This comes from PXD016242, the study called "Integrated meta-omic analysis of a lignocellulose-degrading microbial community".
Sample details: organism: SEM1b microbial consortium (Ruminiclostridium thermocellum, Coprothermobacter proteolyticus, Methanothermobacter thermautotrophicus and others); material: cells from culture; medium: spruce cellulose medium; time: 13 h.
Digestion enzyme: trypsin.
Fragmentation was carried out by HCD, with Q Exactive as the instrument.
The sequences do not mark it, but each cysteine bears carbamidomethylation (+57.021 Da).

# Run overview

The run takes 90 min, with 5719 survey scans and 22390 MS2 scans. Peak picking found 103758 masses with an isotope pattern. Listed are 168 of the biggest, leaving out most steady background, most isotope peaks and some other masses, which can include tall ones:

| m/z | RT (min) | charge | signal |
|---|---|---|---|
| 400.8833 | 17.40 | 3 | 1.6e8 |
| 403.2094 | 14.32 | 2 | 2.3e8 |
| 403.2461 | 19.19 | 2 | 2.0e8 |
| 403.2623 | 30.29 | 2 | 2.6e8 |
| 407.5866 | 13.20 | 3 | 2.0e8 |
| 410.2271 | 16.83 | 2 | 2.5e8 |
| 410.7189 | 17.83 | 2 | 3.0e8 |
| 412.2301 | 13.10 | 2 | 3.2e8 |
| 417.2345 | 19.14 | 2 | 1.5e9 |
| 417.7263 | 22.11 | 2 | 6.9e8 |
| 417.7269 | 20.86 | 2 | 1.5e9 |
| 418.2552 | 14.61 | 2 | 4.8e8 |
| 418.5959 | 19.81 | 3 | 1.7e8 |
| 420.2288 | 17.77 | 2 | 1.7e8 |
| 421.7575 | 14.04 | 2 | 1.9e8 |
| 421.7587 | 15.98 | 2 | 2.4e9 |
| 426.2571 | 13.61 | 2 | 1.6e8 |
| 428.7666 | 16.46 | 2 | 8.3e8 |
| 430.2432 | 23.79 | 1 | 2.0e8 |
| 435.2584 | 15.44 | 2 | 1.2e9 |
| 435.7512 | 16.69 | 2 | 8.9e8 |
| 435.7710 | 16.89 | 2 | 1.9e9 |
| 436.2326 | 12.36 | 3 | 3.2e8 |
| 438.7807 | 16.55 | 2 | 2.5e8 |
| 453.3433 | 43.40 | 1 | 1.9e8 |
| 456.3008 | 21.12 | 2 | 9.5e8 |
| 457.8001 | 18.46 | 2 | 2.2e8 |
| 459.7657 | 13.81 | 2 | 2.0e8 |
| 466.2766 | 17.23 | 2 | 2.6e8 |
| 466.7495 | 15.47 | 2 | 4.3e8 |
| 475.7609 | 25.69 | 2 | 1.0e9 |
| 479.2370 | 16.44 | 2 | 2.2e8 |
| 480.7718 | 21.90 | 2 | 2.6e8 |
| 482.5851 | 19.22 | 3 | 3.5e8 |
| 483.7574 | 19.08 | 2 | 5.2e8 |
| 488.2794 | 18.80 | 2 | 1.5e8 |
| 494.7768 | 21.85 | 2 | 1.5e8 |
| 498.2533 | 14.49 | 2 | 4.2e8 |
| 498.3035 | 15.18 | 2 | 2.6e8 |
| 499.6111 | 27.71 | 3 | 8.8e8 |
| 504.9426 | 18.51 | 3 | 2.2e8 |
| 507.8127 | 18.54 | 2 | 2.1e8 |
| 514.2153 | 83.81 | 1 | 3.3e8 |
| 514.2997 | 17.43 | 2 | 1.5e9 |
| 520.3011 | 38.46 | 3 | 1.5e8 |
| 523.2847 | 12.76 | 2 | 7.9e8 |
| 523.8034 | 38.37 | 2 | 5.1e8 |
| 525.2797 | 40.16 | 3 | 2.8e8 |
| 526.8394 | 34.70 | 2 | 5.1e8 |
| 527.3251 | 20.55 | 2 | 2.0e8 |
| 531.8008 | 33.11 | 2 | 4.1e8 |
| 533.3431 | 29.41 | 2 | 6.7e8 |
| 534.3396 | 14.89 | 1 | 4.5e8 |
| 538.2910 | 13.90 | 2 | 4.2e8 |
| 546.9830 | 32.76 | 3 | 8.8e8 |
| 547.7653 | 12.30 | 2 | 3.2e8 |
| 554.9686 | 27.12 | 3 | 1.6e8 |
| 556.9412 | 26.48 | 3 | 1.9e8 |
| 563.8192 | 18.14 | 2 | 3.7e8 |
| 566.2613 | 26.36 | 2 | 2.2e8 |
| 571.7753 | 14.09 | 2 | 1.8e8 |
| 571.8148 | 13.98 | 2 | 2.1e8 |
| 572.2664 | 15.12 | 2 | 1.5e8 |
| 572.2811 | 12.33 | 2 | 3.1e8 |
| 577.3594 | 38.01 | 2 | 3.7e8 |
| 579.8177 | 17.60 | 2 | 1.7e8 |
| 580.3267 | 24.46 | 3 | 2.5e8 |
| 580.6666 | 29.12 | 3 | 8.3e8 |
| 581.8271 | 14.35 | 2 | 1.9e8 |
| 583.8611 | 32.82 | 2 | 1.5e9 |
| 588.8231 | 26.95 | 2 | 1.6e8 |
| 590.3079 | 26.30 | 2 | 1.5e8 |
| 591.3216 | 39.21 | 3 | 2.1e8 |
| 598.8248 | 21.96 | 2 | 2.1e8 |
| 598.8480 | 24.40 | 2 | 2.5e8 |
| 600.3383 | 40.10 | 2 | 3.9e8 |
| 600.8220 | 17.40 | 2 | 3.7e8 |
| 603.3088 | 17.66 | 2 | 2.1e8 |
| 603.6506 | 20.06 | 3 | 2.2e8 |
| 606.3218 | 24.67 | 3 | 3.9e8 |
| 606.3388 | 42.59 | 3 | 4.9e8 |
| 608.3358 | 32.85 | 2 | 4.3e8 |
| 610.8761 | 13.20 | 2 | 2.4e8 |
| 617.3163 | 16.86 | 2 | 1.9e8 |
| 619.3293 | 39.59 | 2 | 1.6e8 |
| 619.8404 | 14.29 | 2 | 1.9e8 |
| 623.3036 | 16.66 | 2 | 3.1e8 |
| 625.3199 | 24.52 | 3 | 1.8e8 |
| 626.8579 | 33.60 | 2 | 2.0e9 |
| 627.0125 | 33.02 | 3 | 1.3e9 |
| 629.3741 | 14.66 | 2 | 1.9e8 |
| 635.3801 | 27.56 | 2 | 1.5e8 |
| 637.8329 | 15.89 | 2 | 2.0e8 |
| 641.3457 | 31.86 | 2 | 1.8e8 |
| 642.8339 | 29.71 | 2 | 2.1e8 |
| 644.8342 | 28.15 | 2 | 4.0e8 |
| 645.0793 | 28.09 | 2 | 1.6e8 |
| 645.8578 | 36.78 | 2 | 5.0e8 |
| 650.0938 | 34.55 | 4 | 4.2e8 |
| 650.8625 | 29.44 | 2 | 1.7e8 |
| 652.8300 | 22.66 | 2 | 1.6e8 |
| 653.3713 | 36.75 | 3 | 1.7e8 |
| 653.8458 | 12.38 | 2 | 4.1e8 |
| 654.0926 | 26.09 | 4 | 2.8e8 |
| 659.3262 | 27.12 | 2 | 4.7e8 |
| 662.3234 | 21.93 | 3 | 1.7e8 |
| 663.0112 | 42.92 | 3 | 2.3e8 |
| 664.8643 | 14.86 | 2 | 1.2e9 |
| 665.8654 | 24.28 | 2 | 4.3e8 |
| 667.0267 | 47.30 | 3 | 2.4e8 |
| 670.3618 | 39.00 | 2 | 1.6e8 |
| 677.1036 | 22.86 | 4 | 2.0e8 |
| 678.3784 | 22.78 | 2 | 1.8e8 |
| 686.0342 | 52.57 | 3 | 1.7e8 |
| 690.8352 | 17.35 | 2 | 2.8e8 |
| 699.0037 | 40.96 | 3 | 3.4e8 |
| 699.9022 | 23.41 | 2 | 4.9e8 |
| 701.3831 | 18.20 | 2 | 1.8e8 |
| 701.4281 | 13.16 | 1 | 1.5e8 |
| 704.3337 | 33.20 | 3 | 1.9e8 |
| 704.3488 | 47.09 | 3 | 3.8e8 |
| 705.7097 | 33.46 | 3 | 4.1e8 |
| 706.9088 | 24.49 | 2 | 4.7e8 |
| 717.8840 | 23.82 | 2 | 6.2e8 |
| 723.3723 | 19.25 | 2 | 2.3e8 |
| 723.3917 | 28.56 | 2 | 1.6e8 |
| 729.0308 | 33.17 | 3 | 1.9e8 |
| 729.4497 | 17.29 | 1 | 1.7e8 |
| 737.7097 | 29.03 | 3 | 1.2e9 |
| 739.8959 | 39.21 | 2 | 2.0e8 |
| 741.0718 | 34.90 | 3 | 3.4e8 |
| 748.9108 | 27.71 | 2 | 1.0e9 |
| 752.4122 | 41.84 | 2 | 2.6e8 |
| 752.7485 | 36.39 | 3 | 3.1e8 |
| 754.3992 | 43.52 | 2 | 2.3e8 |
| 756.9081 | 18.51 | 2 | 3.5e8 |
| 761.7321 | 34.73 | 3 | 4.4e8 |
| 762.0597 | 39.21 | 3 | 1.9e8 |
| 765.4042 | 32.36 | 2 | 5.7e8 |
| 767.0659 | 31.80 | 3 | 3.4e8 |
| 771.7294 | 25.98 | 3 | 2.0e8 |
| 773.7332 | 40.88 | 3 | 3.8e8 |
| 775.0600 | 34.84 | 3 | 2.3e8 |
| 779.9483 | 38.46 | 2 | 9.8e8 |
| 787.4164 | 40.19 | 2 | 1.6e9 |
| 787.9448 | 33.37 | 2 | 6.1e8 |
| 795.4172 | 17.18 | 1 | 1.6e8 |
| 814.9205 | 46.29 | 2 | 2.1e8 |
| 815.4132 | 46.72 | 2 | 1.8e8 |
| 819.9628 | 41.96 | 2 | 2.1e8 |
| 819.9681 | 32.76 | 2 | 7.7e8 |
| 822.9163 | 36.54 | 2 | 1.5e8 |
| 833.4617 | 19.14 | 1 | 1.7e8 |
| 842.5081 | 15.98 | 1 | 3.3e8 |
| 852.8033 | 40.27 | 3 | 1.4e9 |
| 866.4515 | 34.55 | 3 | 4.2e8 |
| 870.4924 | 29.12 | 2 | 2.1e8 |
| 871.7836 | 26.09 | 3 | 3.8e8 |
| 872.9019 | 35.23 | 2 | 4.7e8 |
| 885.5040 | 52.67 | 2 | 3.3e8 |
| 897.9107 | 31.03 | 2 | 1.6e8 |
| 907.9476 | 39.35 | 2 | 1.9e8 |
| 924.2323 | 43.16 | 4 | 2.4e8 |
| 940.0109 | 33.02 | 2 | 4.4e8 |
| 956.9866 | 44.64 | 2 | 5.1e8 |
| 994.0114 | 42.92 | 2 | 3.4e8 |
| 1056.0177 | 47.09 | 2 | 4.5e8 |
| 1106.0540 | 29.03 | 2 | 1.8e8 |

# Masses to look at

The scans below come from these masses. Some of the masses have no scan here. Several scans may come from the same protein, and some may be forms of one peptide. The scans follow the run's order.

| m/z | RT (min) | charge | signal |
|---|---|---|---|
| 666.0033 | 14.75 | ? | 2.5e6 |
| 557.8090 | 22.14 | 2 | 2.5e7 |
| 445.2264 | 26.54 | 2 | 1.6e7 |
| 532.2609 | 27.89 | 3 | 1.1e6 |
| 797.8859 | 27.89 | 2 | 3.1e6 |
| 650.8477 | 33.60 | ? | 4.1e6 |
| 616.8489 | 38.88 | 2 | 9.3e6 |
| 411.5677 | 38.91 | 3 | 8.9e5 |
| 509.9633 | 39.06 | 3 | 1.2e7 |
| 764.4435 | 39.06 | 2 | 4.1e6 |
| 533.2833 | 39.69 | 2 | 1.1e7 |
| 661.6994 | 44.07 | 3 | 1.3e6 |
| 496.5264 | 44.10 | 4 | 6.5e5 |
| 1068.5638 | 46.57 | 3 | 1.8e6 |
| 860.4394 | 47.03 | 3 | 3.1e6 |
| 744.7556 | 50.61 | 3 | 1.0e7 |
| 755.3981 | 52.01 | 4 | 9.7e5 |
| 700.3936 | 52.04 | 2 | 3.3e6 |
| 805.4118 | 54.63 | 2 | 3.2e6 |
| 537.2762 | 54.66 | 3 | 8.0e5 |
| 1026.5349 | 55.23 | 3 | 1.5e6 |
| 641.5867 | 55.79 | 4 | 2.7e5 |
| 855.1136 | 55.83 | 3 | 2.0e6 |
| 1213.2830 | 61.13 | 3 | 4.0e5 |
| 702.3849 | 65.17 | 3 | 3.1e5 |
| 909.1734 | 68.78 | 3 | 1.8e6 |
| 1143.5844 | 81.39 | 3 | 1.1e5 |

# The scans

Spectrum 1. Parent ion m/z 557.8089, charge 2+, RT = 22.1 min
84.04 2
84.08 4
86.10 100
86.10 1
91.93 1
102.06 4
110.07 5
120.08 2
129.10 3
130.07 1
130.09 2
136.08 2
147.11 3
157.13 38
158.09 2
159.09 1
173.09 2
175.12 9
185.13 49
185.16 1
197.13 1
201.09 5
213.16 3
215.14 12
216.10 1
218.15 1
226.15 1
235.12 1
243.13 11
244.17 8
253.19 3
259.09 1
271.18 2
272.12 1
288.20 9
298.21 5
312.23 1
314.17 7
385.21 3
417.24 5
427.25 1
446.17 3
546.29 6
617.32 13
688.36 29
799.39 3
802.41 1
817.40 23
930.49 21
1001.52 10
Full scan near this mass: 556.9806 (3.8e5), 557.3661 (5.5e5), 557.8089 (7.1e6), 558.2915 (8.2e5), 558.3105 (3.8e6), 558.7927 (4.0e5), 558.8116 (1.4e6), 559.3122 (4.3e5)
Sequences that fit:
- IALEAAEELR | 99%
Source protein: Beta sliding clamp (dnaN, B5Y6P1, Coprothermobacter proteolyticus)
Annotated peaks:
86.10 Imm-L/I
185.13 b(2)
157.13 a(2)
688.36 y(6)
817.40 y(7)
930.49 y(8)
617.32 y(5)
215.14 int LE-CO
243.13 int LE
1001.52 y(9)
288.20 y(2)
175.12 y(1)
314.17 int ALE
546.29 y(4)
298.21 b(3)
417.24 y(3)
201.09 int EA
102.06 Imm-E
799.39 y(7)-H2O
385.21 int ALEA
84.04 Imm-E-H2O
158.09 y(1)-NH3
271.18 y(2)-NH3
173.09 int EA-CO
272.12 int EAA
427.25 b(4)
259.09 int EE

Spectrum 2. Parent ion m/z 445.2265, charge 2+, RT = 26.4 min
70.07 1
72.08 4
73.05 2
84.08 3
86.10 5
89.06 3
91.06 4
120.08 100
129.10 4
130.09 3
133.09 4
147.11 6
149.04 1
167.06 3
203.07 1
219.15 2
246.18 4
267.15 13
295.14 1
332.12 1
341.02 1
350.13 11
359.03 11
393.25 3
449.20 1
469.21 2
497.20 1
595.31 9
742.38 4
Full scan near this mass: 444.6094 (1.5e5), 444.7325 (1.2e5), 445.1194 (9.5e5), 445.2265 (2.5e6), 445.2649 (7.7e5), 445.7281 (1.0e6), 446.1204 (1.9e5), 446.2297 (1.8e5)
Sequences that fit:
- FFSDFVK | 99%
Source protein: Beta sliding clamp (dnaN, B5Y6P1, Coprothermobacter proteolyticus)
Annotated peaks:
120.08 Imm-F
267.15 a(2)
350.13 int FSD
595.31 y(5)
147.11 y(1)
246.18 y(2)
742.38 y(6)
129.10 y(1)-H2O
72.08 Imm-V
393.25 y(3)
130.09 y(1)-NH3
84.08 Imm-K-NH3
469.21 a(4)
449.20 int SDFV
497.20 b(4)
203.07 int SD
295.14 b(2)
332.12 int FSD-H2O

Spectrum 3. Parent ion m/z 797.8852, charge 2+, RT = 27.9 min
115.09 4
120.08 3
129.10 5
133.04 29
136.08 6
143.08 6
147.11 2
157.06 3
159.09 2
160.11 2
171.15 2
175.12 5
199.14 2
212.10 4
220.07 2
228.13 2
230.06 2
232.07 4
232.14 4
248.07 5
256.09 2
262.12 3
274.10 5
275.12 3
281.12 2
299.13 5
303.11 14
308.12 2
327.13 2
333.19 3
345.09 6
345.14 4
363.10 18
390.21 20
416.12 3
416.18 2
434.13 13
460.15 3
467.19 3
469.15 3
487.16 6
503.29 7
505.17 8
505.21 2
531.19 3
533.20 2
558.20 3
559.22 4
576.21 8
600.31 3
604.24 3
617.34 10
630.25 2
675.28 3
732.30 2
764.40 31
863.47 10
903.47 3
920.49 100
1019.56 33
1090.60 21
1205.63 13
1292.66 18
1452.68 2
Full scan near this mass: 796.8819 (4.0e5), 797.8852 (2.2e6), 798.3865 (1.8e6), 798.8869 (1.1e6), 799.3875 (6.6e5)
Sequences that fit:
- AACSDAVGVFNIGTGR | 99%
Source protein: Nucleoside-diphosphate-sugar epimerase (COPRO5265_1333, B5YA37, Coprothermobacter proteolyticus)
Annotated peaks:
920.49 y(9)
1019.56 y(10)
764.40 y(7)
133.04 Imm-C(cam)
1090.60 y(11)
390.21 y(4)
1292.66 y(13)
363.10 int CSD
303.11 b(3)
434.13 int ACSD
1205.63 y(12)
863.47 y(8)
617.34 y(6)
576.21 b(6)
505.17 b(5)
503.29 y(5)
345.09 int CSD-H2O
143.08 b(2)
487.16 b(5)-H2O
175.12 y(1)
274.10 int SDA
248.07 int CS
232.07 int AC
232.14 y(2)
115.09 a(2)
120.08 Imm-F
903.47 y(9)-NH3
333.19 y(3)
262.12 int FN
675.28 b(7)
275.12 a(3)
558.20 b(6)-H2O
600.31 y(6)-NH3
220.07 int CS-CO
732.30 b(8)
256.09 int SDA-H2O
1452.68 y(14)
230.06 int CS-H2O
228.13 int NI

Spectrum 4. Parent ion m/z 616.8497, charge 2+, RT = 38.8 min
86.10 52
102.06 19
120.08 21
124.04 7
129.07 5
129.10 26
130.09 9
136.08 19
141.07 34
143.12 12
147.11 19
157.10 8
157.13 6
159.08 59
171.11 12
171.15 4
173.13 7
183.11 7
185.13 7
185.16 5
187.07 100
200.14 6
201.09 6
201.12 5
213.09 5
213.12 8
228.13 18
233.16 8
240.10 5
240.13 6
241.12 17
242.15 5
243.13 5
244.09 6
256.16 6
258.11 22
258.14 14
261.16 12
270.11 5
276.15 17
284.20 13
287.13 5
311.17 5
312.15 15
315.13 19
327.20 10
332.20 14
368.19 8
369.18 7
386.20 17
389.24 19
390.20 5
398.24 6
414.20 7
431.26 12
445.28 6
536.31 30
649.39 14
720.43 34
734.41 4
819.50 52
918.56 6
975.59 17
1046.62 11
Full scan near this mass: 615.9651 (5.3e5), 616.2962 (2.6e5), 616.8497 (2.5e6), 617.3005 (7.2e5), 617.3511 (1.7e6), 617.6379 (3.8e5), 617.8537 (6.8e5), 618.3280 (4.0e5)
Sequences that fit:
- GEAGVVAIFLEK | 99%
Source protein: Nucleoside-diphosphate-sugar epimerase (COPRO5265_1333, B5YA37, Coprothermobacter proteolyticus)
Annotated peaks:
187.07 b(2)
159.08 a(2)
86.10 Imm-L/I
819.50 y(7)
720.43 y(6)
536.31 y(4)
129.10 y(1)-H2O
258.11 b(3)
120.08 Imm-F
389.24 y(3)
102.06 Imm-E
315.13 b(4)
147.11 y(1)
228.13 int AGV
975.59 y(9)
276.15 y(2)
386.20 a(5)
332.20 int AIF
649.39 y(5)
258.14 y(2)-H2O
284.20 int VAI
431.26 int VAIF
143.12 int VA-CO
171.11 int VA
261.16 int IF
1046.62 y(10)
327.20 int AGVV
130.09 y(1)-NH3
233.16 int IF-CO
157.10 int GV
185.13 int AI
414.20 b(5)
918.56 y(8)
445.28 int AIFL
157.13 int AI-CO
256.16 int GVV
201.09 int EA
240.10 b(3)-H2O
129.07 int AG
390.20 int FLE
243.13 int LE
287.13 a(4)

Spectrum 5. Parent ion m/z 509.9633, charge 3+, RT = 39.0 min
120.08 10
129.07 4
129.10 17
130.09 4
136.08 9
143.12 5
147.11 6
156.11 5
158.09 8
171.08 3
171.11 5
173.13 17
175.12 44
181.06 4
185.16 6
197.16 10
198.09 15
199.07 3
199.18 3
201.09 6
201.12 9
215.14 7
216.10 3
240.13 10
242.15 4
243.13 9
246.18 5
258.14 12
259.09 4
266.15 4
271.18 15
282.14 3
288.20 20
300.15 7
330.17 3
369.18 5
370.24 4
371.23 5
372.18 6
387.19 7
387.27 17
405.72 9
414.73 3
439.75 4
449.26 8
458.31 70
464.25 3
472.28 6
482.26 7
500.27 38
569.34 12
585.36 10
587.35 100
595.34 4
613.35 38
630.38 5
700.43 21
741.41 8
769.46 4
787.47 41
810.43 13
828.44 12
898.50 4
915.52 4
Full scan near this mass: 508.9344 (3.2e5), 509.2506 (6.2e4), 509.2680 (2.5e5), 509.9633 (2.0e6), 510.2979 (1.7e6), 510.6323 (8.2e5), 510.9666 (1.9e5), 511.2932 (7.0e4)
Sequences that fit:
- KEELIQSLEAVLR | 99%
Source protein: Beta sliding clamp (dnaN, B5Y6P1, Coprothermobacter proteolyticus)
Annotated peaks:
587.35 y(5)
458.31 y(4)
175.12 y(1)
787.47 y(7)
613.35 b(5)
500.27 b(4)
700.43 y(6)
288.20 y(2)
173.13 int SL-CO
387.27 y(3)
271.18 y(2)-NH3
198.09 int QS-H2O
810.43 b(7)-H2O
828.44 b(7)
258.14 b(2)
569.34 y(5)-H2O
585.36 a(5)
240.13 b(2)-H2O
405.72 b(7)-H2O^2+
201.12 int SL
243.13 int EL
741.41 b(6)
158.09 y(1)-NH3
449.26 y(8)-H2O^2+
387.19 b(3)
215.14 int EL-CO
482.26 b(4)-H2O
300.15 int EAV
372.18 int EEL
201.09 int EA
472.28 a(4)
369.18 b(3)-H2O
171.11 int AV
143.12 int AV-CO
915.52 y(8)
898.50 y(8)-NH3
242.15 int IQ
595.34 b(5)-H2O
370.24 y(3)-NH3
769.46 y(7)-H2O
259.09 int EE
282.14 int EAV-H2O
216.10 int QS
330.17 int SLE
414.73 b(7)^2+

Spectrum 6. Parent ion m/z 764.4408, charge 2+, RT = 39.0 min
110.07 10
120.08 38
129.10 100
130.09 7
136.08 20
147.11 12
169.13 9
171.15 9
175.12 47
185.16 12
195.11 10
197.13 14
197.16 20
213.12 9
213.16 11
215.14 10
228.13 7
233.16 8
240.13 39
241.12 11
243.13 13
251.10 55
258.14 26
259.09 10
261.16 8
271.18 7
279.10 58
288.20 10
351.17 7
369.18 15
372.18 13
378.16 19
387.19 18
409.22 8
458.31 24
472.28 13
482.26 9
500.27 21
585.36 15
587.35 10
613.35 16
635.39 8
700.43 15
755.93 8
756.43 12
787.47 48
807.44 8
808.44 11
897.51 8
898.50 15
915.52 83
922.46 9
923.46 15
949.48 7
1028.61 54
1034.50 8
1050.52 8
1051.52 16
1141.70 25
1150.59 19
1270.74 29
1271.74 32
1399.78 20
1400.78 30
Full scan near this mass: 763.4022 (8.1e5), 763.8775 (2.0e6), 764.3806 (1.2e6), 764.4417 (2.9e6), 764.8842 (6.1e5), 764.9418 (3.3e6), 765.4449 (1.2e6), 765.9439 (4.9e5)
Same neutral mass as scan 5, in a different charge state and at about the same time. The peaks in common include scan 5's b(5), y(1), y(2), y(4), y(5), y(6), y(7) and y(8).
Sequences that fit:
- KEELIQSLEAVLR | 99%
Source protein: Beta sliding clamp (dnaN, B5Y6P1, Coprothermobacter proteolyticus)
Annotated peaks:
915.52 y(8)
1028.61 y(9)
787.47 y(7)
175.12 y(1)
240.13 b(2)-H2O
1271.74 y(11) iso1
1400.78 y(12) iso1
1270.74 y(11)
258.14 b(2)
1141.70 y(10)
458.31 y(4)
500.27 b(4)
1399.78 y(12)
387.19 b(3)
613.35 b(5)
369.18 b(3)-H2O
700.43 y(6)
898.50 y(8)-NH3
585.36 a(5)
472.28 a(4)
243.13 int EL
372.18 int EEL
756.43 prec-NH3^2+ iso1
185.16 int VL-CO
213.16 int VL
241.12 b(2)-NH3
587.35 y(5)
288.20 y(2)
259.09 int EE
215.14 int EL-CO
482.26 b(4)-H2O
755.93 prec-NH3^2+
897.51 y(8)-H2O
271.18 y(2)-NH3

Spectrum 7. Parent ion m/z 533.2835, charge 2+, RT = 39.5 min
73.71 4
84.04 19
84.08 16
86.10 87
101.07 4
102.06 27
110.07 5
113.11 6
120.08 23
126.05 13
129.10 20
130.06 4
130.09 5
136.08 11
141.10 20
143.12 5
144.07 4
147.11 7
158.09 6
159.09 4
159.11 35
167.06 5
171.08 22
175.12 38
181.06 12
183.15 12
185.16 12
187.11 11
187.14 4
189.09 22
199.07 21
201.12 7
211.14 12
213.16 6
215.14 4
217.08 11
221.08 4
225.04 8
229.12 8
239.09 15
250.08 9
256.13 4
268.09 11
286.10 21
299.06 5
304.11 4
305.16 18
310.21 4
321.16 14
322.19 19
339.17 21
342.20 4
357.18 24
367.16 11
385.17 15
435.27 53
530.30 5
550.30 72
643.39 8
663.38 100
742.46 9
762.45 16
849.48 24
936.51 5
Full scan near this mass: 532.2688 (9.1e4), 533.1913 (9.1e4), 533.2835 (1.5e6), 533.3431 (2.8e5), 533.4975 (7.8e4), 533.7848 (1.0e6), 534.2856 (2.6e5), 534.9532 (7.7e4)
Sequences that fit:
- ESSVLDIFR | 99%
Source protein: Nucleoside-diphosphate-sugar epimerase (COPRO5265_1333, B5YA37, Coprothermobacter proteolyticus)
Annotated peaks:
663.38 y(5)
86.10 Imm-L/I
550.30 y(4)
435.27 y(3)
175.12 y(1)
159.11 int SV-CO
102.06 a(1)
849.48 y(7)
120.08 Imm-F
189.09 a(2)
286.10 b(3)-H2O
199.07 b(2)-H2O
84.04 Imm-E-H2O
322.19 y(2)
305.16 y(2)-NH3
762.45 y(6)
385.17 b(4)-H2O
185.16 int VL-CO
187.11 int SV
217.08 b(2)
229.12 int LD
201.12 int LD-CO
158.09 y(1)-NH3
213.16 int VL
936.51 y(8)
304.11 b(3)
342.20 int LDI

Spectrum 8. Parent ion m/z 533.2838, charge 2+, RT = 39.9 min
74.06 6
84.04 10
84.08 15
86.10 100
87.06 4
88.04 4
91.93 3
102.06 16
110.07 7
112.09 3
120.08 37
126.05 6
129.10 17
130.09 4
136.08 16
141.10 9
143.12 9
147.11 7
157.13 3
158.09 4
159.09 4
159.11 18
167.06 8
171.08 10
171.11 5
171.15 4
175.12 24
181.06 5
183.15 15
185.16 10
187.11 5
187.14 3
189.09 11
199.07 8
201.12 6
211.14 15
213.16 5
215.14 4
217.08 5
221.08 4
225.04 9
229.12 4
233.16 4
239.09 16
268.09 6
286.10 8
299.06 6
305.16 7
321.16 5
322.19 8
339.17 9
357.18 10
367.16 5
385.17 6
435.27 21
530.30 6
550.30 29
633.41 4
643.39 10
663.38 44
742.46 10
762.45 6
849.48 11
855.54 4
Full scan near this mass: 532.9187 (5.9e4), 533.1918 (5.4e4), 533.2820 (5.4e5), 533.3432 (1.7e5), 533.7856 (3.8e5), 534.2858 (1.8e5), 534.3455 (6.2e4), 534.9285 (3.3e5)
Same precursor as scan 7 and at about the same time. The peaks in common include scan 7's b(2), y(1), y(2), y(3), y(4), y(5), y(6) and y(7).
Sequences that fit:
- ESSVLDIFR | 99%
Source protein: Nucleoside-diphosphate-sugar epimerase (COPRO5265_1333, B5YA37, Coprothermobacter proteolyticus)
Annotated peaks:
86.10 Imm-L/I
663.38 y(5)
120.08 Imm-F
550.30 y(4)
175.12 y(1)
435.27 y(3)
159.11 int SV-CO
102.06 a(1)
849.48 y(7)
189.09 a(2)
185.16 int VL-CO
84.04 Imm-E-H2O
199.07 b(2)-H2O
286.10 b(3)-H2O
322.19 y(2)
305.16 y(2)-NH3
762.45 y(6)
201.12 int LD-CO
385.17 b(4)-H2O
187.11 int SV
213.16 int VL
217.08 b(2)
229.12 int LD
158.09 y(1)-NH3
88.04 Imm-D
112.09 Imm-R-NH3

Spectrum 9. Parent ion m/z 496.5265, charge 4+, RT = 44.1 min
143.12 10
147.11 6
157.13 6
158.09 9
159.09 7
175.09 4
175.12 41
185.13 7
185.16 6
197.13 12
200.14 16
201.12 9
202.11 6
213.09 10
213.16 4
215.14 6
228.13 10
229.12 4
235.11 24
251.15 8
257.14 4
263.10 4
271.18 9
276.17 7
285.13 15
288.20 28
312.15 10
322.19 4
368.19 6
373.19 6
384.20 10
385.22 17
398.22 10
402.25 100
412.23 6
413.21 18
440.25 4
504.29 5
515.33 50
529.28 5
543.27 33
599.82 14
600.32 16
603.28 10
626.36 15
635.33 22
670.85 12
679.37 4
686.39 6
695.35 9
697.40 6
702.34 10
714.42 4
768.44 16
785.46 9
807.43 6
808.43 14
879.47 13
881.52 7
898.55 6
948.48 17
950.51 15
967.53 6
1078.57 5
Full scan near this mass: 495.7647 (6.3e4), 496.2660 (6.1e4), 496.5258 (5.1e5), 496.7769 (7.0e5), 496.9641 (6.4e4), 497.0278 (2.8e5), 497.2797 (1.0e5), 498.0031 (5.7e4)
Sequences that fit:
- DFKPDVVFHLAAQINLR | 99%
Source protein: Nucleoside-diphosphate-sugar epimerase (COPRO5265_1333, B5YA37, Coprothermobacter proteolyticus)
Annotated peaks:
402.25 y(3)
515.33 y(4)
175.12 y(1)
543.27 b(9)^2+
288.20 y(2)
235.11 a(2)
635.33 b(11)^2+
385.22 y(3)-NH3
948.48 b(8)
768.44 y(7)-NH3
600.32 b(10)^2+ iso1
200.14 int IN-CO
626.36 y(5)-NH3
285.13 int FH
599.82 b(10)^2+
670.85 b(12)^2+
603.28 b(5)
213.09 int PD
398.22 int FHL
312.15 int PDV
228.13 int IN
702.34 b(6)
384.20 int VFH
695.35 int PDVVFH
785.46 y(7)
271.18 y(2)-NH3
158.09 y(1)-NH3
251.15 int HL
881.52 y(8)-NH3
185.13 int LA
276.17 int FK
373.19 b(3)-H2O
157.13 int LA-CO
898.55 y(8)
697.40 y(6)-NH3
263.10 b(2)
714.42 y(6)
440.25 int KPDV
322.19 int HLA
257.14 int FH-CO

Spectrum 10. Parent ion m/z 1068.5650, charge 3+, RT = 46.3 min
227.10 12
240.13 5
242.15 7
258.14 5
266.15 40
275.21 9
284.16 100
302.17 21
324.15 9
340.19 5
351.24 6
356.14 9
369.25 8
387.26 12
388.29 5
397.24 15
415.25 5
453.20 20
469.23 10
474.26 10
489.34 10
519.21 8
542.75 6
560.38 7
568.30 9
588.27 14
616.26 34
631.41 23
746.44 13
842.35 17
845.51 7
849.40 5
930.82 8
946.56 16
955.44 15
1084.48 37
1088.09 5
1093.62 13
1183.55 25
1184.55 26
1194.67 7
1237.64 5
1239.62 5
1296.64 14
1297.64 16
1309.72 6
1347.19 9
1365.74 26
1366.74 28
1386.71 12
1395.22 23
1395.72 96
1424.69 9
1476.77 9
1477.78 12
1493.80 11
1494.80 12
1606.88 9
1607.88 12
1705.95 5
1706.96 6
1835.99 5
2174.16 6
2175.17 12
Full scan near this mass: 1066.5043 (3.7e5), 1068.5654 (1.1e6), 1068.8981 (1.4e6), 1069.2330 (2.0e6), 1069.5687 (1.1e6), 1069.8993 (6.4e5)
Sequences that fit:
- LSTLPPEEYPELEVLQGNTFTVDAATLKK | 99%
Source protein: Beta sliding clamp (dnaN, B5Y6P1, Coprothermobacter proteolyticus)
Annotated peaks:
284.16 b(3)-H2O
616.26 int PPEEY
1366.74 y(13) iso1
1365.74 y(13)
1395.22 y(25)^2+
631.41 y(6)
302.17 b(3)
453.20 int PPEE
946.56 y(9)
397.24 b(4)-H2O
746.44 y(7)
1093.62 y(10)
1494.80 y(14) iso1
2175.17 y(20) iso1
1477.78 y(14)-NH3 iso1
387.26 a(4)
1607.88 y(15) iso1
1386.71 y(25)-NH3^2+
1493.80 y(14)
469.23 int PELE
489.34 y(4)
324.15 int PPE
356.14 int PEE
1476.77 y(14)-NH3
1606.88 y(15)
275.21 y(2)
568.30 int PELEV
519.21 int PEEY
845.51 y(8)
1194.67 y(11)
560.38 y(5)
2174.16 y(20)
1706.96 y(16) iso1
340.19 int PEL
1705.95 y(16)
415.25 b(4)
388.29 y(3)

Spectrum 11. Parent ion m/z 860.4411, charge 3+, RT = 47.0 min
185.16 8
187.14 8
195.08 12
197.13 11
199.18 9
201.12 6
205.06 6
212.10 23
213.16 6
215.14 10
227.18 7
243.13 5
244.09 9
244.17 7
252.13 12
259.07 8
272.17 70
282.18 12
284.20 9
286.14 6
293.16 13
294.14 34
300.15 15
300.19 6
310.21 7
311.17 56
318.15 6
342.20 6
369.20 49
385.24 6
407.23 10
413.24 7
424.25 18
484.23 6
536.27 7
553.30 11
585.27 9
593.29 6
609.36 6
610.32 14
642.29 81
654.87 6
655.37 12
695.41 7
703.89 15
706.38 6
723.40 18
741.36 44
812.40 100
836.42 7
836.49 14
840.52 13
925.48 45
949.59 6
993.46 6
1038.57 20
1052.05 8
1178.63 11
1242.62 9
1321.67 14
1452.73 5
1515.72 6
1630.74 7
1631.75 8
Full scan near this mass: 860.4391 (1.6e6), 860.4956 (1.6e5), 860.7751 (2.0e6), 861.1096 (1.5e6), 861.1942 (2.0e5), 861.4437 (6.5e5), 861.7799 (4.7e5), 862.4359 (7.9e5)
Sequences that fit:
- NPVLEGILLDGSEGM(ox)LIAVGTDGHR | 99%
Source protein: Beta sliding clamp (dnaN, B5Y6P1, Coprothermobacter proteolyticus)
Annotated peaks:
812.40 y(8)
642.29 y(6)
311.17 b(3)
369.20 y(3)
925.48 y(9)
741.36 y(7)
294.14 b(3)-NH3
212.10 b(2)
1038.57 y(10)
424.25 b(4)
723.40 b(7)
300.15 int LEG
610.32 b(6)
836.49 b(8)
293.16 b(3)-H2O
195.08 b(2)-NH3
553.30 b(5)
1178.63 y(12)-CH4SO
197.13 int PV
215.14 int LE-CO
407.23 b(4)-NH3
585.27 y(5)
1242.62 y(12)
284.20 int GIL
199.18 int IL-CO
185.16 int VL-CO
1631.75 y(16) iso1
413.24 int LEGI
695.41 a(7)
227.18 int IL
1630.74 y(16)
536.27 b(5)-NH3
310.21 int PVL
342.20 int VLE
205.06 int GM(ox)
593.29 b(6)-NH3
706.38 b(7)-NH3
484.23 y(4)
213.16 int VL
318.15 int GM(ox)L
1515.72 y(15)
609.36 int PVLEGI
286.14 int LDG
243.13 int LE

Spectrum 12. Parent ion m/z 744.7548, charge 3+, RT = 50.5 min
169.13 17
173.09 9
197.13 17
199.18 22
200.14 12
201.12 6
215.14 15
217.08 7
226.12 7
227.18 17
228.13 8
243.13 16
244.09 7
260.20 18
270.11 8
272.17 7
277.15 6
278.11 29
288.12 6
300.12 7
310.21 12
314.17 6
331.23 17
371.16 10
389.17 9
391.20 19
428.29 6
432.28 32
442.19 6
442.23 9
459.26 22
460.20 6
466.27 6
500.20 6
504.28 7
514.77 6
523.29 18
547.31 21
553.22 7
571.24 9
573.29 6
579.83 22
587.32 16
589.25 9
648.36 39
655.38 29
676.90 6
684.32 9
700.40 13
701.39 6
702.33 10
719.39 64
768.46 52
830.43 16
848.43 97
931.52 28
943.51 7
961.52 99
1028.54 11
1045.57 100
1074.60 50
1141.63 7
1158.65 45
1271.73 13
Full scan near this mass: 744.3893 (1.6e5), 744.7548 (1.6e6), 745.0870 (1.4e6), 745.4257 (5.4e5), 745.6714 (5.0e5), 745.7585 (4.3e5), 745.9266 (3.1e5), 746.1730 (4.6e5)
Sequences that fit:
- KTTQPVLYNILLEATDTALK | 99%
Source protein: Beta sliding clamp (dnaN, B5Y6P1, Coprothermobacter proteolyticus)
Annotated peaks:
1045.57 b(9)
961.52 y(9)
848.43 y(8)
719.39 y(7)
768.46 b(7)
1074.60 y(10)
1158.65 b(10)
648.36 y(6)
432.28 y(4)
278.11 int YN
655.38 b(6)
931.52 b(8)
579.83 b(10)^2+
199.18 int IL-CO
459.26 b(4)
547.31 y(5)
391.20 int LYN
523.29 b(9)^2+
260.20 y(2)
197.13 int PV
169.13 int PV-CO
331.23 y(3)
227.18 int IL
830.43 y(8)-H2O
243.13 int LE
587.32 int PVLYN
215.14 int LE-CO
1271.73 b(11)
700.40 int PVLYNI
310.21 int PVL
200.14 int NI-CO
1028.54 b(9)-NH3
173.09 int AT
389.17 int ATDT
442.23 b(4)-NH3
228.13 int NI
270.11 int ATD-H2O
217.08 int TD
504.28 int LYNI
226.12 int QP
1141.63 b(10)-NH3
943.51 y(9)-H2O
514.77 b(9)-NH3^2+
466.27 b(8)^2+
288.12 int ATD
314.17 b(3)-NH3
277.15 int LY

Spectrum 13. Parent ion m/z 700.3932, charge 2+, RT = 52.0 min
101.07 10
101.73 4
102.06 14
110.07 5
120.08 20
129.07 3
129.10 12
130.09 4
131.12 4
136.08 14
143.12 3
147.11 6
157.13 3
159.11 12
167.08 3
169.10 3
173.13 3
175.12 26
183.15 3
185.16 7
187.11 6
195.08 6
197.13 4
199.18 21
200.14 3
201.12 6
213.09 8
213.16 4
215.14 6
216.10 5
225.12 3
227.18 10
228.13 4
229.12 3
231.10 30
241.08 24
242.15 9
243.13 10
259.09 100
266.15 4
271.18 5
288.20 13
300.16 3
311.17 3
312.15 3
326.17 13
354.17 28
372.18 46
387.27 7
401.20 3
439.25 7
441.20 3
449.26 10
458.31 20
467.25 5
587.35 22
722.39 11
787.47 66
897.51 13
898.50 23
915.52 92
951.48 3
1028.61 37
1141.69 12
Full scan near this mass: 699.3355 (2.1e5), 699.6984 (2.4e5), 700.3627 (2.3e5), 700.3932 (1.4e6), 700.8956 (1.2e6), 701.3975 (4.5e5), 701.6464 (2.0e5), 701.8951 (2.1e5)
Compared with scan 6, this peptide measures about 128.10 Da lighter. Shared peaks include that scan's y(1), y(2), y(4), y(5), y(7), y(8), y(9) and y(10). Shifted by that mass: scan 6's b(3) to 259.09 (b(2) here), b(4) to 372.18 (b(3) here).
Sequences that fit:
- EELIQSLEAVLR | 99%
Source protein: Beta sliding clamp (dnaN, B5Y6P1, Coprothermobacter proteolyticus)
Annotated peaks:
259.09 b(2)
915.52 y(8)
787.47 y(7)
372.18 b(3)
1028.61 y(9)
231.10 a(2)
354.17 b(3)-H2O
175.12 y(1)
241.08 b(2)-H2O
898.50 y(8)-NH3
587.35 y(5)
199.18 int LI-CO
458.31 y(4)
102.06 a(1)
897.51 y(8)-H2O
288.20 y(2)
1141.69 y(10)
449.26 y(8)-H2O^2+
227.18 int LI
101.07 Imm-Q
243.13 int EL
242.15 int IQ
387.27 y(3)
185.16 int VL-CO
201.12 int SL
215.14 int EL-CO
467.25 b(4)-H2O
216.10 int QS
271.18 y(2)-NH3
213.16 int VL
173.13 int SL-CO
300.16 int EAV
225.12 int EL-H2O
401.20 int SLEA

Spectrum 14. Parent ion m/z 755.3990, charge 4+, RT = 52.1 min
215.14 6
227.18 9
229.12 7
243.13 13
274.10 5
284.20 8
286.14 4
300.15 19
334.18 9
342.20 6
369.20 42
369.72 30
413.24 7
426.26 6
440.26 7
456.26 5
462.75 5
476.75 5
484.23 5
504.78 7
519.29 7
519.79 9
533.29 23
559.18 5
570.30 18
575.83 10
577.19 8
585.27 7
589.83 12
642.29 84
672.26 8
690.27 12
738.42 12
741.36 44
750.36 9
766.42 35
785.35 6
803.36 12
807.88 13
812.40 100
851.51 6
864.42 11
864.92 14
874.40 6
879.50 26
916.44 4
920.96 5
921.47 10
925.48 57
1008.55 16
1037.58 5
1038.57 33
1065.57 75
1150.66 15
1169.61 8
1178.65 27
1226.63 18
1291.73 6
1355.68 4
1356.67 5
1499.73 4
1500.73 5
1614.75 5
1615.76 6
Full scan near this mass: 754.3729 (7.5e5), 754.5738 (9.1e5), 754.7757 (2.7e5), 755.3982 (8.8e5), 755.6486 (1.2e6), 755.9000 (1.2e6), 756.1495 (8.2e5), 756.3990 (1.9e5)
Compared with scan 11, the neutral mass is about 439.27 Da heavier. Shared peaks include scan 11's y(3), y(4), y(5), y(6), y(7), y(8), y(9) and y(10).
Sequences that fit:
- GELRNPVLEGILLDGSEGMLIAVGTDGHR | 99%
Source protein: Beta sliding clamp (dnaN, B5Y6P1, Coprothermobacter proteolyticus)
Annotated peaks:
812.40 y(8)
642.29 y(6)
1065.57 b(10)
925.48 y(9)
741.36 y(7)
369.20 y(3)
766.42 b(7)
1038.57 y(10)
1178.65 b(11)
879.50 b(8)
533.29 b(10)^2+
300.15 b(3)
570.30 b(5)
1226.63 y(12)
1008.55 b(9)
1150.66 a(11)
864.92 y(17)^2+ iso1
243.13 int EL
807.88 y(16)^2+
589.83 b(11)^2+
738.42 a(7)
864.42 y(17)^2+
921.47 y(18)^2+ iso1
227.18 int IL
750.36 y(15)^2+
519.79 y(10)^2+
334.18 b(6)^2+
284.20 int GIL
1169.61 y(11)
585.27 y(5)
229.12 int LD
440.26 b(8)^2+
413.24 int LEGI
504.78 b(9)^2+
342.20 int VLE
1615.76 y(16) iso1
851.51 a(8)
215.14 int EL-CO
1291.73 b(12)
1614.75 y(16)
456.26 b(4)
484.23 y(4)
1500.73 y(15) iso1
920.96 y(18)^2+
1356.67 y(13) iso1
1037.58 a(10)
274.10 int GSE
286.14 int LDG
1355.68 y(13)
1499.73 y(15)

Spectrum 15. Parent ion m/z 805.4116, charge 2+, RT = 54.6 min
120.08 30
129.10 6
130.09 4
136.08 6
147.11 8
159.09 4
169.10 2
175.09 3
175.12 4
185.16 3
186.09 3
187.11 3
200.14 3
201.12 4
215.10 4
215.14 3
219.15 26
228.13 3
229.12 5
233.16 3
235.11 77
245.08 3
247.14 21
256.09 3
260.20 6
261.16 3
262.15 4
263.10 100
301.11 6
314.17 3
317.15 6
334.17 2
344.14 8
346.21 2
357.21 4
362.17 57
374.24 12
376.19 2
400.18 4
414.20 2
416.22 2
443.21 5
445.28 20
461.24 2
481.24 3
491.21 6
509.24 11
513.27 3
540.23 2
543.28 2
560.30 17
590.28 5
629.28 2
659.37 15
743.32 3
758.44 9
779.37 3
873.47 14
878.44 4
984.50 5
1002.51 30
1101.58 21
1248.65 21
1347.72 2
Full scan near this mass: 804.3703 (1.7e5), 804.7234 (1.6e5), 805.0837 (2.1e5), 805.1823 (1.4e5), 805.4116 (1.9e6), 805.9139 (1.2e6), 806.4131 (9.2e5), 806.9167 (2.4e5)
Sequences that fit:
- DFVFVEDVVDANIK | 99%
Source protein: Nucleoside-diphosphate-sugar epimerase (COPRO5265_1333, B5YA37, Coprothermobacter proteolyticus)
Annotated peaks:
263.10 b(2)
235.11 a(2)
362.17 b(3)
120.08 Imm-F
1002.51 y(9)
219.15 int FV-CO
1101.58 y(10)
247.14 int FV
1248.65 y(11)
445.28 y(4)
560.30 y(5)
659.37 y(6)
873.47 y(8)
374.24 y(3)
509.24 b(4)
758.44 y(7)
147.11 y(1)
344.14 int VED
129.10 y(1)-H2O
491.21 int FVED
260.20 y(2)
301.11 int DAN
984.50 y(9)-H2O
443.21 int VEDV
229.12 int VE
201.12 int VE-CO
215.10 int DV
130.09 y(1)-NH3
400.18 int VDAN
357.21 y(3)-NH3
245.08 int ED
186.09 int AN
200.14 int NI-CO
314.17 int DVV
187.11 int DV-CO
228.13 int NI
481.24 a(4)
414.20 int DANI
334.17 a(3)
1347.72 y(12)
376.19 int FVE
543.28 y(5)-NH3
346.21 int VFV

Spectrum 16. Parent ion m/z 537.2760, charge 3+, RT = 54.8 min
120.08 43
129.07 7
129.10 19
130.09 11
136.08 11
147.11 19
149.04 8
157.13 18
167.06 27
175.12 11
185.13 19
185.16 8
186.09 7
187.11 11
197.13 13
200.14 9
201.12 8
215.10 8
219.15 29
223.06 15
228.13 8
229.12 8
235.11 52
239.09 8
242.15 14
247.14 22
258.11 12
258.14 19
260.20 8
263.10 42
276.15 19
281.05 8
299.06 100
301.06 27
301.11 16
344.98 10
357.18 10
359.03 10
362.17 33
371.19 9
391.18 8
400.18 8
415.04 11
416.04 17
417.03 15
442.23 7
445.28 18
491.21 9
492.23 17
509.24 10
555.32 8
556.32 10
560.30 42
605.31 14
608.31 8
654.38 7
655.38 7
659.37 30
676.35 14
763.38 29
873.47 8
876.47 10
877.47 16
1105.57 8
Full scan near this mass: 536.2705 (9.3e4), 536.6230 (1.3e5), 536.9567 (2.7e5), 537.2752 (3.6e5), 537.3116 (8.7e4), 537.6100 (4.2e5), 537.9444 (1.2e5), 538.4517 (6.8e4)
The same neutral mass as scan 15, in a different charge state and at about the same time. Recurring here: that scan's b(3), b(4), y(1), y(2), y(4), y(5), y(6) and y(8).
Sequences that fit:
- DFVFVEDVVDANIK | 99%
Source protein: Nucleoside-diphosphate-sugar epimerase (COPRO5265_1333, B5YA37, Coprothermobacter proteolyticus)
Annotated peaks:
235.11 a(2)
120.08 Imm-F
263.10 b(2)
560.30 y(5)
362.17 b(3)
659.37 y(6)
129.10 y(1)-H2O
147.11 y(1)
445.28 y(4)
301.11 int DAN
130.09 y(1)-NH3
509.24 b(4)
491.21 int FVED
260.20 y(2)
608.31 b(5)
873.47 y(8)
400.18 int VDAN

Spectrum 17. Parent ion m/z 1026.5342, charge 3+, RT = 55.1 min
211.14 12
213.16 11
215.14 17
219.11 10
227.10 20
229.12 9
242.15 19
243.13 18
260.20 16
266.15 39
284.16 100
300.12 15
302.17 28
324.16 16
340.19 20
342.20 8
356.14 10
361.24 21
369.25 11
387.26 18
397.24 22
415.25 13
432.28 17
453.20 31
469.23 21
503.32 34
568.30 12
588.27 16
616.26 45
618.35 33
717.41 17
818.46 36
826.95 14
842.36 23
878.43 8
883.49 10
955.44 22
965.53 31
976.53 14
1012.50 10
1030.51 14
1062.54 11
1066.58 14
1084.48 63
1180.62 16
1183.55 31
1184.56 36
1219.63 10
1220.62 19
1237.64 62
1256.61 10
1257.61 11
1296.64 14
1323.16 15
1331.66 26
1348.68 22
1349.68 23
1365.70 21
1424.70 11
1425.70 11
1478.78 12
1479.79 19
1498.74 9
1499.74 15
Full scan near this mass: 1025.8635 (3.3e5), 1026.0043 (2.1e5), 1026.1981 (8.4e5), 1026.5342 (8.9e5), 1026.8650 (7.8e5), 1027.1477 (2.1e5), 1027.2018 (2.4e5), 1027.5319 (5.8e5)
Sequences that fit:
- LSTLPPEEYPELEVLQGNTFTVDAATLK isolated at M+2 | 99%
Source protein: Beta sliding clamp (dnaN, B5Y6P1, Coprothermobacter proteolyticus)
Annotated peaks:
284.16 b(3)-H2O
1237.64 y(12)
616.26 int PPEEY
818.46 y(8)
503.32 y(5)
618.35 y(6)
965.53 y(9)
453.20 int PPEE
302.17 b(3)
1349.68 y(13)-NH3 iso1
397.24 b(4)-H2O
1348.68 y(13)-NH3
469.23 int PELE
361.24 y(3)
1365.70 y(13)
340.19 int PEL
227.10 int PE
1479.79 y(14) iso1
242.15 int LQ
1220.62 y(12)-NH3
243.13 int EL
387.26 a(4)
432.28 y(4)
215.14 int TL
717.41 y(7)
260.20 y(2)
324.16 int PPE
1180.62 y(11)
1499.74 b(13) iso1
1030.51 b(9)
1066.58 y(10)
415.25 b(4)
211.14 int LP
1478.78 y(14)
568.30 int PELEV
213.16 int VL
1257.61 b(11) iso1
356.14 int PEE
1256.61 b(11)
1012.50 b(9)-H2O
1219.63 y(12)-H2O
229.12 int EV
1498.74 b(13)
342.20 int LEV

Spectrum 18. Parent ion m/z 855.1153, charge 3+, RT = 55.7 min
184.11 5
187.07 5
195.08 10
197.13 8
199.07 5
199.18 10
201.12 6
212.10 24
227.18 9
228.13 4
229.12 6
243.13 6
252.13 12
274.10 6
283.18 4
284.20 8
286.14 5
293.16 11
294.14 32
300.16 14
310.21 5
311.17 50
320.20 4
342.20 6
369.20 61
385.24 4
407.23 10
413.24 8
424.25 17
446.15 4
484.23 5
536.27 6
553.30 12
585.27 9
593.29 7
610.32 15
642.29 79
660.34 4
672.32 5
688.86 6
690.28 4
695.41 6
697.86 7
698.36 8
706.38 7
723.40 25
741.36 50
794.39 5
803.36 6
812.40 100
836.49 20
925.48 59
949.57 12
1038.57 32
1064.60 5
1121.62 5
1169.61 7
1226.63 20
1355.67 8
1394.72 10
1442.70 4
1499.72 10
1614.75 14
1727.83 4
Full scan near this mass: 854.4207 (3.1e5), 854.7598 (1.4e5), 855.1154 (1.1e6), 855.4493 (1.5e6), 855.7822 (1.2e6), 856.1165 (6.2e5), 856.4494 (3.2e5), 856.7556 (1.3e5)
Against scan 11, the neutral mass is about 15.98 Da lighter. Shared peaks include scan 11's y(3), y(4), y(5), y(6), y(7), y(8), y(9) and y(10). Moved by the same mass: that scan's y(12) to 1226.63, y(15) to 1499.72, y(16) to 1614.75.
Sequences that fit:
- NPVLEGILLDGSEGMLIAVGTDGHR | 99%
Source protein: Beta sliding clamp (dnaN, B5Y6P1, Coprothermobacter proteolyticus)
Annotated peaks:
812.40 y(8)
642.29 y(6)
369.20 y(3)
925.48 y(9)
741.36 y(7)
311.17 b(3)
1038.57 y(10)
294.14 b(3)-NH3
723.40 b(7)
212.10 b(2)
1226.63 y(12)
836.49 b(8)
424.25 b(4)
610.32 b(6)
1614.75 y(16)
300.16 int LEG
949.57 b(9)
553.30 b(5)
293.16 b(3)-H2O
1499.72 y(15)
199.18 int IL-CO
1394.72 b(14)
195.08 b(2)-NH3
407.23 b(4)-NH3
585.27 y(5)
227.18 int IL
284.20 int GIL
197.13 int PV
1355.67 y(13)
413.24 int LEGI
1169.61 y(11)
706.38 b(7)-NH3
593.29 b(6)-NH3
201.12 int LD-CO
695.41 a(7)
274.10 int GSE
229.12 int LD
243.13 int LE
342.20 int VLE
536.27 b(5)-NH3
1064.60 b(10)
310.21 int PVL
286.14 int LDG
184.11 a(2)
187.07 int EG
484.23 y(4)
1121.62 b(11)
794.39 y(8)-H2O
1727.83 y(17)
1442.70 y(14)
228.13 int AVG
283.18 a(3)

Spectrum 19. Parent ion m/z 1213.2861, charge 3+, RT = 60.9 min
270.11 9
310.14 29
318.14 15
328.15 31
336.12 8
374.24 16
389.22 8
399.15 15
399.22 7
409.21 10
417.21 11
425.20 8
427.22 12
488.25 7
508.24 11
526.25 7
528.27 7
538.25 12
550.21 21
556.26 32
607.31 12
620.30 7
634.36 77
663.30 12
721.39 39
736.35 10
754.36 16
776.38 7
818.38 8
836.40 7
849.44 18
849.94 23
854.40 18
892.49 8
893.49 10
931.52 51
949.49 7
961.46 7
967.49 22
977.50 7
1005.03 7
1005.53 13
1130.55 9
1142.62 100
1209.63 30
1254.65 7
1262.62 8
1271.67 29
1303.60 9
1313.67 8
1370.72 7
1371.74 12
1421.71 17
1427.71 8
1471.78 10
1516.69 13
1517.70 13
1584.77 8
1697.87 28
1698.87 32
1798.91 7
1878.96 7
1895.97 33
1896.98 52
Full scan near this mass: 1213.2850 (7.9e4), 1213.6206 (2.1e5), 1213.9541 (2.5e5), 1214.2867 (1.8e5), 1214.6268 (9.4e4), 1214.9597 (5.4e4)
Sequences that fit:
- FVFSSTGGAIYGDVDILPTPETVEPNPLSPYGVAK | 90%
Source protein: Nucleoside-diphosphate-sugar epimerase (COPRO5265_1333, B5YA37, Coprothermobacter proteolyticus)
Annotated peaks:
1142.62 y(11)
634.36 y(6)
1896.98 y(18) iso1
931.52 y(9)
721.39 y(7)
1895.97 y(18)
1698.87 y(16) iso1
556.26 int PETVE
328.15 int TPE
1271.67 y(12)
310.14 int TPE-H2O
1697.87 y(16)
849.94 y(16)^2+ iso1
967.49 b(10)
849.44 y(16)^2+
854.40 b(9)
374.24 y(4)
318.14 int PYG
1517.70 b(15) iso1
1005.53 y(19)^2+ iso1
1516.69 b(15)
427.22 int PETV
1371.74 y(13) iso1
417.21 int PYGV
1471.78 y(14)
1130.55 b(11)
425.20 int PTPE
336.12 int YGD
488.25 int PYGVA
1878.96 y(18)-NH3
526.25 int PTPET
1370.72 y(13)
949.49 b(10)-H2O
1005.03 y(19)^2+
836.40 b(9)-H2O
1254.65 y(24)^2+
1798.91 y(17)

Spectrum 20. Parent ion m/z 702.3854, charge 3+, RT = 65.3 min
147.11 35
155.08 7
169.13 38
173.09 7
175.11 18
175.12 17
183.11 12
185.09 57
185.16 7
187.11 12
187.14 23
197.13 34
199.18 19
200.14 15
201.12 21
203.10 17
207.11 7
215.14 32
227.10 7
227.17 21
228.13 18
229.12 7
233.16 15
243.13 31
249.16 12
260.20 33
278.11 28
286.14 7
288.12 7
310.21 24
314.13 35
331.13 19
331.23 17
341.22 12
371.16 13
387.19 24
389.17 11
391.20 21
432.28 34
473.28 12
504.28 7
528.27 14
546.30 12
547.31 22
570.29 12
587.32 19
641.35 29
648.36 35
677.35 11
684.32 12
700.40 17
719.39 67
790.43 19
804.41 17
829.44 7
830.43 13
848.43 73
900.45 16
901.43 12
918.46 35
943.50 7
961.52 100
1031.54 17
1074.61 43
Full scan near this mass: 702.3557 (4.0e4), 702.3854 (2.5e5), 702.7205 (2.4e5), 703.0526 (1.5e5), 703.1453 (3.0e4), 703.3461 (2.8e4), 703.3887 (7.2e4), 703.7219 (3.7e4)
Compared with scan 12, this peptide measures about 127.11 Da lighter. Shared peaks include scan 12's y(3), y(4), y(5), y(6), y(7), y(8), y(9) and y(10). Shifted by that mass: that scan's b(6) to 528.27 (b(5) here), b(7) to 641.35 (b(6) here), b(8) to 804.41 (b(7) here), b(9) to 918.46 (b(8) here), b(10) to 1031.54 (b(9) here).
Sequences that fit:
- TTQ(deam)PVLYNILLEATDTALK | 99%
Source protein: Beta sliding clamp (dnaN, B5Y6P1, Coprothermobacter proteolyticus)
Annotated peaks:
961.52 y(9)
848.43 y(8)
719.39 y(7)
185.09 b(2)-H2O
1074.61 y(10)
169.13 int PV-CO
648.36 y(6)
147.11 y(1)
918.46 b(8)
314.13 b(3)-H2O
432.28 y(4)
197.13 int PV
260.20 y(2)
215.14 int LE-CO
243.13 int LE
641.35 b(6)
278.11 int YN
310.21 int PVL
547.31 y(5)
227.17 int IL
391.20 int LYN
587.32 int PVLYN
199.18 int IL-CO
175.11 a(2)
228.13 int NI
700.40 int PVLYNI
804.41 b(7)
331.23 y(3)
203.10 b(2)
1031.54 b(9)
900.45 b(8)-H2O
200.14 int NI-CO
528.27 b(5)
830.43 y(8)-H2O
473.28 int PVLY
901.43 b(8)-NH3
341.22 int NIL
389.17 int ATDT
288.12 int ATD
173.09 int AT
227.10 int Q(deam)P
504.28 int LYNI
155.08 int AT-H2O
943.50 y(9)-H2O

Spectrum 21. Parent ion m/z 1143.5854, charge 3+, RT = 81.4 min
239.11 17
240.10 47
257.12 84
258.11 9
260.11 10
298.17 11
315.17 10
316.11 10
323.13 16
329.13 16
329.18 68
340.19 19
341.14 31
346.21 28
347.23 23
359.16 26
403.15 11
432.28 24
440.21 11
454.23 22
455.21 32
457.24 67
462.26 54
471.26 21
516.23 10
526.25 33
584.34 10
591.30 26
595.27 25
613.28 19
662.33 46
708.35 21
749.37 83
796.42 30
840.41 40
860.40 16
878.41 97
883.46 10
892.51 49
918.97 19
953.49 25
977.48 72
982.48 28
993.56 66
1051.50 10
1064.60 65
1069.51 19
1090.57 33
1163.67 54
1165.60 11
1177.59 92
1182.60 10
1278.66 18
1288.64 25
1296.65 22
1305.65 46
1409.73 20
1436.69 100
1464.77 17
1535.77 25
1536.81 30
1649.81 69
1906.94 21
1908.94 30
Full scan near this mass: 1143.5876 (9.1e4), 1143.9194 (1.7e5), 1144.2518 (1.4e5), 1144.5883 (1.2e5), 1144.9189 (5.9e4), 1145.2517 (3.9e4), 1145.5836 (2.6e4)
Sequences that fit:
- SLQQPLEDASINILGSINVMQSLVESAEDISK | 99%
Source protein: Nucleoside-diphosphate-sugar epimerase (COPRO5265_1333, B5YA37, Coprothermobacter proteolyticus)
Annotated peaks:
1436.69 y(13)
878.41 y(8)
1177.59 y(11)
257.12 int QQ
749.37 y(7)
977.48 y(9)
1649.81 y(15)
329.18 b(3)
457.24 b(4)
462.26 y(4)
662.33 y(6)
1305.65 y(12)
1090.57 y(10)
526.25 int PLEDA
455.21 int PLED
796.42 b(7)
982.48 b(9)
591.30 y(5)
1535.77 y(14)
1288.64 y(12)-NH3
347.23 y(3)
1296.65 b(12)
1906.94 y(18)
1409.73 b(13)
340.19 int PLE
1069.51 b(10)
613.28 int PLEDAS
860.40 y(8)-H2O
403.15 int EDAS
440.21 b(4)-NH3
260.11 int MQ
315.17 int SIN
1182.60 b(11)
316.11 int EDA
1051.50 b(10)-H2O

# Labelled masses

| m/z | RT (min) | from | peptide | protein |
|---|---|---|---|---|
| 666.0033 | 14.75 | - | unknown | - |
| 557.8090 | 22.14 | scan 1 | IALEAAEELR | dnaN |
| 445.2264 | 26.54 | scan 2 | FFSDFVK | dnaN |
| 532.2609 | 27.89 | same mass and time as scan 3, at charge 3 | AACSDAVGVFNIGTGR | Nucleoside-diphosphate-sugar epimerase (B5YA37) |
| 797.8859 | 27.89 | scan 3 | AACSDAVGVFNIGTGR | Nucleoside-diphosphate-sugar epimerase (B5YA37) |
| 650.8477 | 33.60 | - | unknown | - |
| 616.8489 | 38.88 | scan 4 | GEAGVVAIFLEK | Nucleoside-diphosphate-sugar epimerase (B5YA37) |
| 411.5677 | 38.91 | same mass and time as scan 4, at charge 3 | GEAGVVAIFLEK | Nucleoside-diphosphate-sugar epimerase (B5YA37) |
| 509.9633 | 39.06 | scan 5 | KEELIQSLEAVLR | dnaN |
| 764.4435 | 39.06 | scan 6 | KEELIQSLEAVLR | dnaN |
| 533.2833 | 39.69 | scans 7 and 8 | ESSVLDIFR | Nucleoside-diphosphate-sugar epimerase (B5YA37) |
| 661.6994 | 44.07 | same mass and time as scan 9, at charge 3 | DFKPDVVFHLAAQINLR | Nucleoside-diphosphate-sugar epimerase (B5YA37) |
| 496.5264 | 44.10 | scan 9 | DFKPDVVFHLAAQINLR | Nucleoside-diphosphate-sugar epimerase (B5YA37) |
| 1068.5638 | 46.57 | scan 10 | LSTLPPEEYPELEVLQGNTFTVDAATLKK | dnaN |
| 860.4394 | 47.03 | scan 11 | NPVLEGILLDGSEGM(ox)LIAVGTDGHR | dnaN |
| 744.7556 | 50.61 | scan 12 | KTTQPVLYNILLEATDTALK | dnaN |
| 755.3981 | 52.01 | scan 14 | GELRNPVLEGILLDGSEGMLIAVGTDGHR | dnaN |
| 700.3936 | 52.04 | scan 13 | EELIQSLEAVLR | dnaN |
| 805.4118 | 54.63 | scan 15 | DFVFVEDVVDANIK | Nucleoside-diphosphate-sugar epimerase (B5YA37) |
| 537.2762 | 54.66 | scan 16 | DFVFVEDVVDANIK | Nucleoside-diphosphate-sugar epimerase (B5YA37) |
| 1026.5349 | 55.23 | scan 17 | LSTLPPEEYPELEVLQGNTFTVDAATLK isolated at M+2 | dnaN |
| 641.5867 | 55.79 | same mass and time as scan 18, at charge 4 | NPVLEGILLDGSEGMLIAVGTDGHR | dnaN |
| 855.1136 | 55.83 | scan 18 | NPVLEGILLDGSEGMLIAVGTDGHR | dnaN |
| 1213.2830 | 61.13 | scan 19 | FVFSSTGGAIYGDVDILPTPETVEPNPLSPYGVAK | Nucleoside-diphosphate-sugar epimerase (B5YA37) |
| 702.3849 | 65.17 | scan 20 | TTQ(deam)PVLYNILLEATDTALK | dnaN |
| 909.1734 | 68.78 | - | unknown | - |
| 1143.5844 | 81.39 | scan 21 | SLQQPLEDASINILGSINVMQSLVESAEDISK | Nucleoside-diphosphate-sugar epimerase (B5YA37) |

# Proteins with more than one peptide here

- Scans 1, 2, 5, 6, 10, 11, 12, 13, 14, 17, 18 and 20: 10 peptides of Beta sliding clamp (dnaN, B5Y6P1, Coprothermobacter proteolyticus). These scans cover residues 7-19, 24-43, 57-66, 73-79, 106-134 and 146-174 of its 361 residues.
- Scans 3, 4, 7, 8, 9, 15, 16, 19 and 21: 7 peptides of Nucleoside-diphosphate-sugar epimerase (COPRO5265_1333, B5YA37, Coprothermobacter proteolyticus). These scans cover residues 65-81, 83-114, 117-151, 186-197 and 215-253 of its 313 residues.